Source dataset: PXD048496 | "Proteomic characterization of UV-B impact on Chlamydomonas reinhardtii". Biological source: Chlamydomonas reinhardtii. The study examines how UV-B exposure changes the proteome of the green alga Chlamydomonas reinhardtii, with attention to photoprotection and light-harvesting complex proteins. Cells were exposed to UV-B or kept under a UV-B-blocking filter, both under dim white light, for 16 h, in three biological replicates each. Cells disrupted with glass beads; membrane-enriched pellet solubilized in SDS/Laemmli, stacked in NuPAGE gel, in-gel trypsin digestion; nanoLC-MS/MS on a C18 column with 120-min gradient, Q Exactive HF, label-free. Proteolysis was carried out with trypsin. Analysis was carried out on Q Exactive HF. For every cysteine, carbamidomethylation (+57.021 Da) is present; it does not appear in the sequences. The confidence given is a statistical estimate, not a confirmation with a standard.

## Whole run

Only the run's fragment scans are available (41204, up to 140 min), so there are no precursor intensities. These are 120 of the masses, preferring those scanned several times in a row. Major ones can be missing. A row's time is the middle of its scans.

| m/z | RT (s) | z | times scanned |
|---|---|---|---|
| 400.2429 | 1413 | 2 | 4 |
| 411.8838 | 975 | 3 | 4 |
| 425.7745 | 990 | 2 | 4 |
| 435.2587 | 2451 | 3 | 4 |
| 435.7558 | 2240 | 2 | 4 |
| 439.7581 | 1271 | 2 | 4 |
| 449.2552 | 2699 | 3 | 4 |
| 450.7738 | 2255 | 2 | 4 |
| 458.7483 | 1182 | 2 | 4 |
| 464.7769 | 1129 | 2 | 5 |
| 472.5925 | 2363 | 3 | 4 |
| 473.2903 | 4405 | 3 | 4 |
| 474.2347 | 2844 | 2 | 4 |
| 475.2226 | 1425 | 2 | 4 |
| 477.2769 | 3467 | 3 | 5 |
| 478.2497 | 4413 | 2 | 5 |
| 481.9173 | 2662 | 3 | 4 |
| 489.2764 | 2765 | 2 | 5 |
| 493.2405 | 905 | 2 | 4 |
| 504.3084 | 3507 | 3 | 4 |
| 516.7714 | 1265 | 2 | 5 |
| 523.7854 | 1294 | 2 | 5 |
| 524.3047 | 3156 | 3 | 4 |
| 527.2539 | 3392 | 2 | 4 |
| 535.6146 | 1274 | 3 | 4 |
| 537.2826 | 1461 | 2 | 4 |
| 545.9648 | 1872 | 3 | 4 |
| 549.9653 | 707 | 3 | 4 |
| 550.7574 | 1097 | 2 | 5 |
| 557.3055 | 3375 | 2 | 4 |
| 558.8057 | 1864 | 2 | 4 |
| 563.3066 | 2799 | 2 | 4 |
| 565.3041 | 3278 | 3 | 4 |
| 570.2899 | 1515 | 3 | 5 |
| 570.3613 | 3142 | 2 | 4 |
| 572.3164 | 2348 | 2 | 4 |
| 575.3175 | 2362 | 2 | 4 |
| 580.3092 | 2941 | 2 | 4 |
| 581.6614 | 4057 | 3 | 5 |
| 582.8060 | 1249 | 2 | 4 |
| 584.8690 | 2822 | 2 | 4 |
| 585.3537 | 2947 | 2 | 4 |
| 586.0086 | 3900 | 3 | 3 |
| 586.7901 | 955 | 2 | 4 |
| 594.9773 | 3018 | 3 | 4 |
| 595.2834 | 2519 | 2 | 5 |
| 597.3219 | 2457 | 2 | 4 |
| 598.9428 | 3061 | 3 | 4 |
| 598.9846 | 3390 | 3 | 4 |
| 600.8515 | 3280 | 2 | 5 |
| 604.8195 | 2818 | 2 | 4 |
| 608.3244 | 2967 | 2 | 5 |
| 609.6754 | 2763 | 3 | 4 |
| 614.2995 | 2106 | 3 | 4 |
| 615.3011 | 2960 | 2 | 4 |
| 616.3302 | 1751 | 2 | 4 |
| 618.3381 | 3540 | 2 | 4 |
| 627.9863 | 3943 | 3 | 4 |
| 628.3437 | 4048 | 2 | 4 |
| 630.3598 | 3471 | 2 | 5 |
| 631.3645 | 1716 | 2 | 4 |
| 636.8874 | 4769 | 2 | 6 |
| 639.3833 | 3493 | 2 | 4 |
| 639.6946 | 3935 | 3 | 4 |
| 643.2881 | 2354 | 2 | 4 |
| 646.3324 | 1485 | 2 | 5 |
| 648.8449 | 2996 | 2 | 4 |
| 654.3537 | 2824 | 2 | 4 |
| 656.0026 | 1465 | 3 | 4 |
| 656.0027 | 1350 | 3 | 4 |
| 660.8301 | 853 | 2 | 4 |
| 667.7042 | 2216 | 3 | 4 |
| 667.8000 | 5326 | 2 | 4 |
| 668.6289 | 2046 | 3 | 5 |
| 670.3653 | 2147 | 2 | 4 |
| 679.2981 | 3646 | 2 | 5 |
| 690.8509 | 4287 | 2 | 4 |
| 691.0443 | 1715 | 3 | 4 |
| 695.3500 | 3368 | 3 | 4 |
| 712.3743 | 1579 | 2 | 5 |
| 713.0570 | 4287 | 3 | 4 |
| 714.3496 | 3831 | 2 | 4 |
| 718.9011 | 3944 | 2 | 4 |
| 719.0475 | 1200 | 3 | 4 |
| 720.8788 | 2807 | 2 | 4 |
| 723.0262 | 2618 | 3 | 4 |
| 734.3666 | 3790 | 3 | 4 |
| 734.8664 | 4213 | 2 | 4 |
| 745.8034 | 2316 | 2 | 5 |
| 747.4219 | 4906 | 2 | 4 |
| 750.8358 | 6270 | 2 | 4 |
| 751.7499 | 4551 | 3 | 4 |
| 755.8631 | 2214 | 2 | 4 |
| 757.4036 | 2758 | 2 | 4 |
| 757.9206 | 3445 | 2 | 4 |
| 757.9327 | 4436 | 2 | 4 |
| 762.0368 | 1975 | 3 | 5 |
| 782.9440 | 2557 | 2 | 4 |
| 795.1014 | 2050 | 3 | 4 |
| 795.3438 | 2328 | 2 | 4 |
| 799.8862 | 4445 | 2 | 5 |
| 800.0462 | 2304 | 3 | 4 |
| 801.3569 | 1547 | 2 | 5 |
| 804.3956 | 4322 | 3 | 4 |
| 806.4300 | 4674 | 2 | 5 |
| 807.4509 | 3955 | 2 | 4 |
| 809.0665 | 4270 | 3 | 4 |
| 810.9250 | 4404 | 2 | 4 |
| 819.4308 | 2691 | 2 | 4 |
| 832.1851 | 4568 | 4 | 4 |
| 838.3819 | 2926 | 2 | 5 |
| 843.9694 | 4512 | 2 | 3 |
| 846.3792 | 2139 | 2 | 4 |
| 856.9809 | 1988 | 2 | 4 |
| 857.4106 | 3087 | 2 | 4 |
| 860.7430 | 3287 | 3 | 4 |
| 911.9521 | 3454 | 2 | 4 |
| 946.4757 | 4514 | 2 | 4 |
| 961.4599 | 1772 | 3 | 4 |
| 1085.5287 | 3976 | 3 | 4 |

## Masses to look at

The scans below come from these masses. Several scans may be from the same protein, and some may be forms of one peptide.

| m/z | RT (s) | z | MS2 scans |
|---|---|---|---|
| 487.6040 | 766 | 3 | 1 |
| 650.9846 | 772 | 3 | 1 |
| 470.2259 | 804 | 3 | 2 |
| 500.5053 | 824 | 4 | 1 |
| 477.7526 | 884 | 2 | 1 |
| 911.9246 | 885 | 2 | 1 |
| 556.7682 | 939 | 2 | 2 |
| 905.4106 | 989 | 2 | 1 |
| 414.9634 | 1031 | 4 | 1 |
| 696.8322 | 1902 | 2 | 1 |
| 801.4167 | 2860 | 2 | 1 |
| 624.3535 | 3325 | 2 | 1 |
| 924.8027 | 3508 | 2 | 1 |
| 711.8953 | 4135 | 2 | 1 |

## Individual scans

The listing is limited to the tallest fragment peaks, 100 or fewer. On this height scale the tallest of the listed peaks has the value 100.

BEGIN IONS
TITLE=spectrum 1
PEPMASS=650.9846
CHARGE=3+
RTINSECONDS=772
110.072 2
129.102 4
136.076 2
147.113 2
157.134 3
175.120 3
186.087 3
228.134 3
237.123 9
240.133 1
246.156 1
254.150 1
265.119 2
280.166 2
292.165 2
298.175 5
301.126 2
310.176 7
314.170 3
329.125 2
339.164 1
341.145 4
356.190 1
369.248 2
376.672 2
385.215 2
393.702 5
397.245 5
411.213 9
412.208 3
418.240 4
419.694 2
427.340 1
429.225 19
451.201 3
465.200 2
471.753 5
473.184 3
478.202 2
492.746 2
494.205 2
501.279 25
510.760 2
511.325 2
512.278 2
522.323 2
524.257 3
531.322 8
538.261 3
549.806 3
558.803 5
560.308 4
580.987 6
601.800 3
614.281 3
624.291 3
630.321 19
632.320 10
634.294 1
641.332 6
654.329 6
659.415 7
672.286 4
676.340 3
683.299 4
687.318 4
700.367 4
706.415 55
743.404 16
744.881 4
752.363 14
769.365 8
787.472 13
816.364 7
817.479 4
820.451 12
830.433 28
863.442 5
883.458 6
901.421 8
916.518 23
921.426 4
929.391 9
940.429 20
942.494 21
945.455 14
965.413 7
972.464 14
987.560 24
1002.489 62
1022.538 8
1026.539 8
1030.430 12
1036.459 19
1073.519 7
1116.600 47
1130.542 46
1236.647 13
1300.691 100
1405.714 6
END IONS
Peaks accounted for: 147.11 y1 +K, 310.18 y2 +Y, 522.32 y4 +LV, 706.42 y6 +PS, 820.45 y7 +N, 1022.54 y9 +TT, 292.17 b2 +KY, 429.23 b3 +H, 654.33 b5 +PQ, 769.37 b6 +D, 929.39 b7 +C, 465.20 b7++, 1030.43 b8 +T, 129.10 y1-H2O, 411.21 b3-H2O, 376.67 b6-NH3++, 110.07 Imm-H, 136.08 Imm-Y
Best match: KYHPQDCTTNPSLVYK
Conf.: very strong, 99%
Competing matches: -
Protein: Transaldolase (CHLRE_01g032650v5, A8HQP0)

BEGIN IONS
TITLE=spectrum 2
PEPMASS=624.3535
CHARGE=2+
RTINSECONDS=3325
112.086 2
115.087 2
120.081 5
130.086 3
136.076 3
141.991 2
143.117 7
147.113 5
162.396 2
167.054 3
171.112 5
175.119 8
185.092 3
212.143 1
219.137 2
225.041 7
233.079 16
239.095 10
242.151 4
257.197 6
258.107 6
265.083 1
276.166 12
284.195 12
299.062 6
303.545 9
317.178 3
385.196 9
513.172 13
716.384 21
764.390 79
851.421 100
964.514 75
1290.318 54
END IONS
Peaks accounted for: 175.12 y1 +R, 276.17 y2 +T, 764.39 y6, 851.42 y7 +S, 964.51 y8 +L, 171.11 b2 +GI, 284.20 b3 +I, 143.12 a2, 185.09 int(SP), 112.09 Imm-R-NH3, 136.08 Imm-Y
Best match: GIILSPYLDTR
Conf.: very strong, 99%
Competing matches: -
Protein: Uncharacterized protein (CHLRE_08g362650v5, A0A2K3DGM1)

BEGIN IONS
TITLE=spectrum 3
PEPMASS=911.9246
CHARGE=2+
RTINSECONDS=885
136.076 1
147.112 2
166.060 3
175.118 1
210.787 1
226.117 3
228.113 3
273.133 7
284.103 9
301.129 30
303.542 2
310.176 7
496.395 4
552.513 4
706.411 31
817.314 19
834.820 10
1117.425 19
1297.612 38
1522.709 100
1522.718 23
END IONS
Compared with scan 1, the neutral mass is about 128.10 Da lighter. Recurring here: that scan's y1, y2 and y6. Moved by the same mass: scan 1's b3 to 301.13 (b2 here).
Peaks accounted for: 147.11 y1 +K, 310.18 y2 +Y, 706.41 y6, 1297.61 y11, 1522.72 y13 +PQ, 301.13 b2 +YH, 1117.43 b9, 273.13 a2, 226.12 int(PQ), 136.08 Imm-Y
Best match: YHPQDCTTNPSLVYK
Conf.: strong, 90%
Competing matches: -
Protein: Transaldolase (CHLRE_01g032650v5, A8HQP0)

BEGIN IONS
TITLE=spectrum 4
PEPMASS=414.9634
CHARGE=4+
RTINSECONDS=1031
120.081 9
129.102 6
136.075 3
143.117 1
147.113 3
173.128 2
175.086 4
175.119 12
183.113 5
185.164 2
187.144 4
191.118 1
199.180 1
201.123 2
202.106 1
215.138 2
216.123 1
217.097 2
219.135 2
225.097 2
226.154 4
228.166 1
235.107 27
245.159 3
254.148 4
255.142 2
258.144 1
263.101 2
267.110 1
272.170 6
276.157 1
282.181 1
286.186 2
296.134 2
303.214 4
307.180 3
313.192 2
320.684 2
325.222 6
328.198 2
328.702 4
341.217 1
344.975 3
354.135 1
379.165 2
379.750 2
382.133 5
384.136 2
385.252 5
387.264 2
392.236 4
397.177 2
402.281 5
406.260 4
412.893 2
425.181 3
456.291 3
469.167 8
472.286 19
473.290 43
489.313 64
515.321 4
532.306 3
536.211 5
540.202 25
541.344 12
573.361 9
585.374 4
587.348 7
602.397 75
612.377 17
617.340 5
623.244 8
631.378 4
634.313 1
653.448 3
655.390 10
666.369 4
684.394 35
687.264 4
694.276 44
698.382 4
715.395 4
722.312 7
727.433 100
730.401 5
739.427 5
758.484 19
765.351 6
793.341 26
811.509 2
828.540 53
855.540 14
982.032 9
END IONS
Peaks accounted for: 175.12 y1 +R, 303.21 y2 +K, 402.28 y3 +V, 489.31 y4 +S, 245.16 y4++, 602.40 y5 +L, 758.48 y7 +GV, 379.75 y7++, 855.54 y8 +P, 412.89 y11+++ +HED, 263.10 b2 +DF, 687.26 b6, 286.19 y2-NH3, 385.25 y3-NH3, 472.29 y4-NH3, 585.37 y5-NH3, 235.11 a2, 254.15 int(PGV), 296.13 int(ASH), 382.13 int(HED), 469.17 int(SHED), 120.08 Imm-F
Best match: DFASHEDPGVLSVKR
Conf.: very strong, 99%
Competing matches: -
Protein: Transaldolase (CHLRE_01g032650v5, A8HQP0)

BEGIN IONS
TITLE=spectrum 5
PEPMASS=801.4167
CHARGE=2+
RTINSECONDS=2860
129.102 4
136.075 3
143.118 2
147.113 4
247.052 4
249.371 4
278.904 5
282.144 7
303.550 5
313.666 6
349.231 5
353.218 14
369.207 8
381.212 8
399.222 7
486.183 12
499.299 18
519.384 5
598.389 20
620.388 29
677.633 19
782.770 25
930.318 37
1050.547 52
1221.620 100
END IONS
Peaks accounted for: 147.11 y1 +K, 620.39 y5, 1050.55 y9, 1221.62 y11 +GN, 282.14 b3 +[Gln->pyro-Glu]-QVA, 381.21 b4 +V, 129.10 y1-H2O, 353.22 a4
Best match: [Gln->pyro-Glu]-QVAVGNSEVDGFRLK
Conf.: strong, 90%
Competing matches: -
Protein: Translocase of chloroplast 34 homolog, chloroplastic (TOC34, A8HYJ1)

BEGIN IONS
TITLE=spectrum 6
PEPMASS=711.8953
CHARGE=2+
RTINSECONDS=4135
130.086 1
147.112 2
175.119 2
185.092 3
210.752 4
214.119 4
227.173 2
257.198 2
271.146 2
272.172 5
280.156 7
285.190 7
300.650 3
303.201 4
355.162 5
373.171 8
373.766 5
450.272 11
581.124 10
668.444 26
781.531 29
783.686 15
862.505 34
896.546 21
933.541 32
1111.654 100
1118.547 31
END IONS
Peaks accounted for: 147.11 y1 +K, 303.20 y3 +GV, 450.27 y4 +F, 862.51 y8, 933.54 y9 +A, 130.09 y1-NH3, 285.19 y3-H2O, 373.17 b4-H2O
Best match: STTTVAGLELFGVK
Conf.: strong, 90%
Competing matches: -
Protein: SUI1 domain-containing protein (CHLRE_07g353550v5, A0A2K3DLH8)
Further peaks fit a co-eluting peptide: VGGVSQDLPIGLLR/2 at m/z 712.42, with 175.12 y1, 214.12 b3, 668.44 y6, 781.53 y7, 1111.65 y10

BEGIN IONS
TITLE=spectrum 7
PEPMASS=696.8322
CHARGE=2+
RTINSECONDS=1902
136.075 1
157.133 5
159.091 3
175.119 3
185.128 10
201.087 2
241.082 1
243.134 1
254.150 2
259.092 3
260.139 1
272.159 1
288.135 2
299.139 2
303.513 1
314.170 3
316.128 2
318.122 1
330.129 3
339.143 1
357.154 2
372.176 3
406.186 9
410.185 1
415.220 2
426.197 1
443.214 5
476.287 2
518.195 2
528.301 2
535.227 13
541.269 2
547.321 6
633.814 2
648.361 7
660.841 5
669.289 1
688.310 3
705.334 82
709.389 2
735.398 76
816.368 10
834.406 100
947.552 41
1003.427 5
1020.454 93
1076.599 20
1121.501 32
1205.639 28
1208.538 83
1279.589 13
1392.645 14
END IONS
Peaks accounted for: 175.12 y1 +R, 406.19 y3 +AC, 535.23 y4 +E, 705.33 y6 +GI, 1020.45 y8 +WE, 1121.50 y9 +T, 1208.54 y10 +S, 185.13 b2 +LA, 272.16 b3 +S, 318.12 y2-NH3, 816.37 y7-H2O, 1003.43 y8-NH3, 254.15 b3-H2O, 157.13 a2, 201.09 int(EA), 243.13 int(IE), 260.14 int(TW-CO), 288.14 int(TW), 314.17 int(IEA), 316.13 int(WE), 159.09 Imm-W
Best match: LASTWEGIEACR
Conf.: very strong, 99%
Competing matches: -
Protein: Transaldolase (CHLRE_01g032650v5, A8HQP0)

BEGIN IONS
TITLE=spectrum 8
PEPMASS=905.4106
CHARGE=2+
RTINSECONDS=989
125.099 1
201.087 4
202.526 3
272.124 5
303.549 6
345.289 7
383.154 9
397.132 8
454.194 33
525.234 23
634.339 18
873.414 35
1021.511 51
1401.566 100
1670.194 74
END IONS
Peaks accounted for: 634.34 y6, 383.15 b4, 454.19 b5 +A, 525.23 b6 +A, 1021.51 y11-CH4SO, 873.41 parent-CH4SO++, 272.12 int(AAE)
Best match: [Gln->pyro-Glu]-QAAEAAEAGGHEAAAGM[Oxidation]LR
Conf.: weak, 60%
Competing matches: -
Protein: DUF924 domain-containing protein (CHLRE_07g329650v5, A0A2K3DJU8), if the peptide is right

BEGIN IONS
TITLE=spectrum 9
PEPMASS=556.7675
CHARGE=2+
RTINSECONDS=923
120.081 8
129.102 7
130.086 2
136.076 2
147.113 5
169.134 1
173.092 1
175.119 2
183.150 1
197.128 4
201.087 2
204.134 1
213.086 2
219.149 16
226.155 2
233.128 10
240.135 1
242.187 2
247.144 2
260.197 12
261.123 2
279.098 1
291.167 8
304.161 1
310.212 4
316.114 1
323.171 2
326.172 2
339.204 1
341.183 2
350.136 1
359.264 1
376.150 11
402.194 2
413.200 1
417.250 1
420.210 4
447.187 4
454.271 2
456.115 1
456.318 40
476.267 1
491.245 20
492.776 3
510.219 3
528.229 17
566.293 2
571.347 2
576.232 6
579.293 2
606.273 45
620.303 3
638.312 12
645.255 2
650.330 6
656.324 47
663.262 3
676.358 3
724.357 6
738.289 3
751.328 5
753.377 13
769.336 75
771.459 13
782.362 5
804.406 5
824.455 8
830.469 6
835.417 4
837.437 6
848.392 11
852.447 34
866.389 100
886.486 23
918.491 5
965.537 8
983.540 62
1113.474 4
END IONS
Peaks accounted for: 147.11 y1 +K, 204.13 y2 +G, 291.17 y3 +S, 420.21 y4 +E, 491.25 y5 +A, 606.27 y6 +D, 769.34 y7 +Y, 866.39 y8 +P, 247.14 b2 +FV, 129.10 y1-H2O, 130.09 y1-NH3, 402.19 y4-H2O, 751.33 y7-H2O, 219.15 a2, 169.13 int(VP-CO), 173.09 int(AE-CO), 197.13 int(VP), 201.09 int(AE), 233.13 int(PY-CO), 261.12 int(PY), 279.10 int(YD), 316.11 int(DAE), 350.14 int(YDA), 376.15 int(PYD), 447.19 int(PYDA), 576.23 int(PYDAE), 663.26 int(PYDAES), 120.08 Imm-F, 136.08 Imm-Y
Best match: FVPYDAESGK
Conf.: very strong, 99%
Competing matches: -
Protein: Uncharacterized protein (CHLRE_12g510400v5, A8IKN8)
Further peaks fit a co-eluting peptide: KPDLSDPVLK/2 at m/z 556.32, with 226.16 b2, 260.20 y2, 341.18 b3, 359.26 y3, 456.32 y4, 571.35 y5, 656.32 b6, 753.38 b7, 771.46 y7, 852.45 b8, 886.49 y8, 983.54 y9

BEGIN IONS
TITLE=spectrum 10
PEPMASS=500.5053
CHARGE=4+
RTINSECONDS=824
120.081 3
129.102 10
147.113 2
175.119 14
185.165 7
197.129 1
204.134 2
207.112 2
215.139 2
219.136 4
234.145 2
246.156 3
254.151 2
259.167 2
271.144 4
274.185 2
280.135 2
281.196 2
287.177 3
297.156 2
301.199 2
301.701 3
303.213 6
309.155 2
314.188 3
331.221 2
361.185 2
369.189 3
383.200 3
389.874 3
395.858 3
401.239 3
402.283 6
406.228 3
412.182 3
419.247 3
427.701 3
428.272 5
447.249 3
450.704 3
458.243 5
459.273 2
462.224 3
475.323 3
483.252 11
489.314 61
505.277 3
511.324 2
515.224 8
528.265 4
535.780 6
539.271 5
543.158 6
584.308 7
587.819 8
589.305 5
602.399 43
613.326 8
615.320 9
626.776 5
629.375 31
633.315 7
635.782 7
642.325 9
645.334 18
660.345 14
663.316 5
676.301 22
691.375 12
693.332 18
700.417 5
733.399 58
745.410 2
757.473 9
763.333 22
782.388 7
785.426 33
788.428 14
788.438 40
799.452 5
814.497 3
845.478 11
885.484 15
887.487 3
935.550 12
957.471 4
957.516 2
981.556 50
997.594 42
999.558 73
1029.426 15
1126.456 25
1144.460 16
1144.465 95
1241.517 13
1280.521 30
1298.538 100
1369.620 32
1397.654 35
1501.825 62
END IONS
Relative to scan 4, the neutral mass is about 342.17 Da heavier. Recurring here: scan 4's y1, y2, y3, y4 and y5. Shifted by that mass: scan 4's b6 to 1029.43 (b9 here).
Peaks accounted for: 175.12 y1 +R, 303.21 y2 +K, 402.28 y3 +V, 489.31 y4 +S, 602.40 y5 +L, 301.70 y5++, 428.27 y8++ +PGV, 676.30 b6, 763.33 b7 +S, 450.70 b8++ +H, 1029.43 b9 +E, 515.22 b9++, 1144.47 b10 +D, 1241.52 b11 +P, 1298.54 b12 +G, 1126.46 b10-H2O, 1280.52 b12-H2O, 254.15 int(PGV), 120.08 Imm-F
Best match: EGRDFASHEDPGVLSVKR
Conf.: very strong, 99%
Competing matches: -
Protein: Transaldolase (CHLRE_01g032650v5, A8HQP0)

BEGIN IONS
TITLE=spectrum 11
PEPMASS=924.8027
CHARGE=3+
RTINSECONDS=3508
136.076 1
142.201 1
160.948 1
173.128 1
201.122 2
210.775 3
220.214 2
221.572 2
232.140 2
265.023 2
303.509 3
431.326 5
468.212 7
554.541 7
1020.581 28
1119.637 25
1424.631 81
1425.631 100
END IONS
Peaks accounted for: 232.14 y2 +GR, 1424.63 y13, 201.12 b2 +TV, 1020.58 b10, 1119.64 b11 +V, 173.13 a2, 136.08 Imm-Y, 1425.63 y13 13C
Best match: TVVALTHANLVQTPPGTDYDSFVNGR
Conf.: weak, 60%
Competing matches: -
Protein: Translocase of chloroplast 34 homolog, chloroplastic (TOC34, A8HYJ1), if the peptide is right

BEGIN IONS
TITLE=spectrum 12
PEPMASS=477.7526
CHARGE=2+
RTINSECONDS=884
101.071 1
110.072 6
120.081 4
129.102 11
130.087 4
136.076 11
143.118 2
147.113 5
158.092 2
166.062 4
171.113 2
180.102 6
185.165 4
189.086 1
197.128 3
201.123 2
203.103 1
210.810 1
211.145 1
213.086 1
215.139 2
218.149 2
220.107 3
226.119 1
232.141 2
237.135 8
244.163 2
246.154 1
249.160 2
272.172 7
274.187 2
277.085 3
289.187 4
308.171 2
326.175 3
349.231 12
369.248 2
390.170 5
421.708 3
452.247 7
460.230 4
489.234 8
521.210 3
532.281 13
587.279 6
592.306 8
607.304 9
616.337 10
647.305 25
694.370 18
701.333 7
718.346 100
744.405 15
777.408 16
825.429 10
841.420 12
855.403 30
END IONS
Peaks accounted for: 147.11 y1 +K, 218.15 y2 +A, 289.19 y3 +A, 452.25 y4 +Y, 694.37 y6 +EL, 841.42 y7 +M[Oxidation], 390.17 b3 +IM[Oxidation]E, 129.10 y1-H2O, 130.09 y1-NH3, 201.12 y2-NH3, 777.41 y7-CH4SO, 197.13 b2-CH4SO, 136.08 Imm-Y
Best match: IM[Oxidation]ELYAAK
Conf.: very strong, 99%
Competing matches: -
Protein: Transaldolase (CHLRE_01g032650v5, A8HQP0)

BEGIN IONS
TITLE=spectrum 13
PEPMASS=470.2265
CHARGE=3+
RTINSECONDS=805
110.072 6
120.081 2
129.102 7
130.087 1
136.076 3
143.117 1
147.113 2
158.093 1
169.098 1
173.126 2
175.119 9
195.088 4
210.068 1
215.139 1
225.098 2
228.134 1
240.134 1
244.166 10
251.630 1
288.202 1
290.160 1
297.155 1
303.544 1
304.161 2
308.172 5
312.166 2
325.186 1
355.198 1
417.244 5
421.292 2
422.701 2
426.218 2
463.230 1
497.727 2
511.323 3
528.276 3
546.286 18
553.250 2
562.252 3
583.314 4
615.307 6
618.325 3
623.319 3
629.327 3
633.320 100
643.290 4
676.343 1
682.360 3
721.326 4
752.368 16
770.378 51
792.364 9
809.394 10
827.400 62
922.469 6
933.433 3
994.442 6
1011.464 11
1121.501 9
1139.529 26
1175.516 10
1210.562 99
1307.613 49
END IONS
Peaks accounted for: 175.12 y1 +R, 304.16 y2 +E, 623.32 y4 +RY, 312.17 y4++, 426.22 y6++ +LD, 1011.46 y7 +C, 1139.53 y8 +Q, 1210.56 y9 +A, 1307.61 y10 +P, 553.25 b9++, 158.09 y1-NH3, 721.33 y5-NH3, 994.44 y7-NH3, 497.73 y7-NH3++, 1121.50 y8-H2O, 297.16 int(PAQ), 136.08 Imm-Y
Best match: TPAQCLDRYER
Conf.: very strong, 99%
Competing matches: -
Protein: Uncharacterized protein (CHLRE_03g197350v5, A0A2K3DYR4)

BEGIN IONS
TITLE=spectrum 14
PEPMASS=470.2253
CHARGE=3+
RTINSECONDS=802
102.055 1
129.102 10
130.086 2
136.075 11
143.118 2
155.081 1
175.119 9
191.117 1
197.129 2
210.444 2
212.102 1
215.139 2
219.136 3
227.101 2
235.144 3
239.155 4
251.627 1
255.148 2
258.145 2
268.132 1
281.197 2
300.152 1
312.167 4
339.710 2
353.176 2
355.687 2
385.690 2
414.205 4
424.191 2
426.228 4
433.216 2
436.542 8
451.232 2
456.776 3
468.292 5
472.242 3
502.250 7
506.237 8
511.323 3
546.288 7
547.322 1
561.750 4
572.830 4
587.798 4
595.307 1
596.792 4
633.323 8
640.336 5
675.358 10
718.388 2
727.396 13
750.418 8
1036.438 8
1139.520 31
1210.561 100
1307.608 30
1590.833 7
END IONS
The same precursor as scan 13 and at about the same time. Recurring here: that scan's y1, y4++, y6++, y8, y9 and y10.
Peaks accounted for: 175.12 y1 +R, 312.17 y4++ +RYE, 426.23 y6++ +LD, 506.24 y7++ +C, 1139.52 y8 +Q, 1210.56 y9 +A, 1307.61 y10 +P, 436.54 y10+++, 561.75 y8-NH3++, 102.06 Imm-E, 136.08 Imm-Y
Best match: TPAQCLDRYER
Conf.: very strong, 99%
Competing matches: -
Protein: Uncharacterized protein (CHLRE_03g197350v5, A0A2K3DYR4)

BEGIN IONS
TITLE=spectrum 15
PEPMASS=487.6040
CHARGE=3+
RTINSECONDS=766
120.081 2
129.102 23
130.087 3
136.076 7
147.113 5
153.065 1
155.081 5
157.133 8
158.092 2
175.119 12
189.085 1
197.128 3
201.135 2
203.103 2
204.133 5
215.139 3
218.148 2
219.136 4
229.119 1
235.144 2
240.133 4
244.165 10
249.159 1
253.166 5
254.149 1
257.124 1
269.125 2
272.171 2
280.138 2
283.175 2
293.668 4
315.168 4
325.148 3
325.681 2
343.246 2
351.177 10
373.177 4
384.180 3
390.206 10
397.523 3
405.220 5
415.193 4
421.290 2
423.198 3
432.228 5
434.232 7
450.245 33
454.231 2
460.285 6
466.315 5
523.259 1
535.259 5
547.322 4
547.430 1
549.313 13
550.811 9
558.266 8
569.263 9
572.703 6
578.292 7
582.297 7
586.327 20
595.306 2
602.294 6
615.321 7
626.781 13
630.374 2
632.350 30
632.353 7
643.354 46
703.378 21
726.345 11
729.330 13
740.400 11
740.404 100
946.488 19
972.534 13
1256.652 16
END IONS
Peaks accounted for: 175.12 y1 +R, 390.21 y3 +SQ, 586.33 y5 +PV, 293.67 y5++, 643.35 y6 +G, 740.40 y7 +P, 280.14 b3 +HAA, 351.18 b4 +A, 450.25 b5 +V, 549.31 b6 +V, 325.68 b7++ +T, 972.53 b11, 158.09 y1-NH3, 373.18 y3-NH3, 432.23 b5-H2O, 632.35 b7-H2O, 703.38 b8-H2O, 155.08 int(PG), 197.13 int(PV), 254.15 int(GPV), 315.17 int(VSQ)
Best match: HAAAVVTAPGPVSQR
Conf.: very strong, 99%
Competing matches: -
Protein: Uncharacterized protein (CHLRE_10g466500v5, A8I1R6)

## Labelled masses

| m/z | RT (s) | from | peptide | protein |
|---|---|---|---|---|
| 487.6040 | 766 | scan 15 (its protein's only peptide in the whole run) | HAAAVVTAPGPVSQR | Uncharacterized protein (A8I1R6) (rests on one peptide) |
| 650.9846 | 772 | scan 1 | KYHPQDCTTNPSLVYK | Transaldolase (A8HQP0) |
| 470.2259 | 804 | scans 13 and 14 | TPAQCLDRYER | Uncharacterized protein (A0A2K3DYR4) |
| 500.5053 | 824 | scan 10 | EGRDFASHEDPGVLSVKR | Transaldolase (A8HQP0) |
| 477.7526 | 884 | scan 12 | IM[Oxidation]ELYAAK | Transaldolase (A8HQP0) |
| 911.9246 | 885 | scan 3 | YHPQDCTTNPSLVYK | Transaldolase (A8HQP0) |
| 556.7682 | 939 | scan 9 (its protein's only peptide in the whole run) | FVPYDAESGK | Uncharacterized protein (A8IKN8) (rests on one peptide) |
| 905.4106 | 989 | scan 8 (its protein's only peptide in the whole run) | [Gln->pyro-Glu]-QAAEAAEAGGHEAAAGM[Oxidation]LR (uncertain) | DUF924 domain-containing protein (A0A2K3DJU8), if the peptide is right (rests on one peptide) |
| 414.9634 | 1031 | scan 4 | DFASHEDPGVLSVKR | Transaldolase (A8HQP0) |
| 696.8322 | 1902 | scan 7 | LASTWEGIEACR | Transaldolase (A8HQP0) |
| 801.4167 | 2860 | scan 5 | [Gln->pyro-Glu]-QVAVGNSEVDGFRLK | TOC34 |
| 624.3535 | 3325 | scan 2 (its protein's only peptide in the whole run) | GIILSPYLDTR | Uncharacterized protein (A0A2K3DGM1) (rests on one peptide) |
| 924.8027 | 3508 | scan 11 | TVVALTHANLVQTPPGTDYDSFVNGR (uncertain) | TOC34, if the peptide is right |
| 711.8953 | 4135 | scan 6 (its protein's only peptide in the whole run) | STTTVAGLELFGVK | SUI1 domain-containing protein (A0A2K3DLH8) (rests on one peptide) |

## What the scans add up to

- Scans 1, 3, 4, 7, 10 and 12: 6 peptides of Transaldolase (CHLRE_01g032650v5, A8HQP0). These scans cover residues 78-93, 171-178, 189-200 and 246-263 of its 382 residues.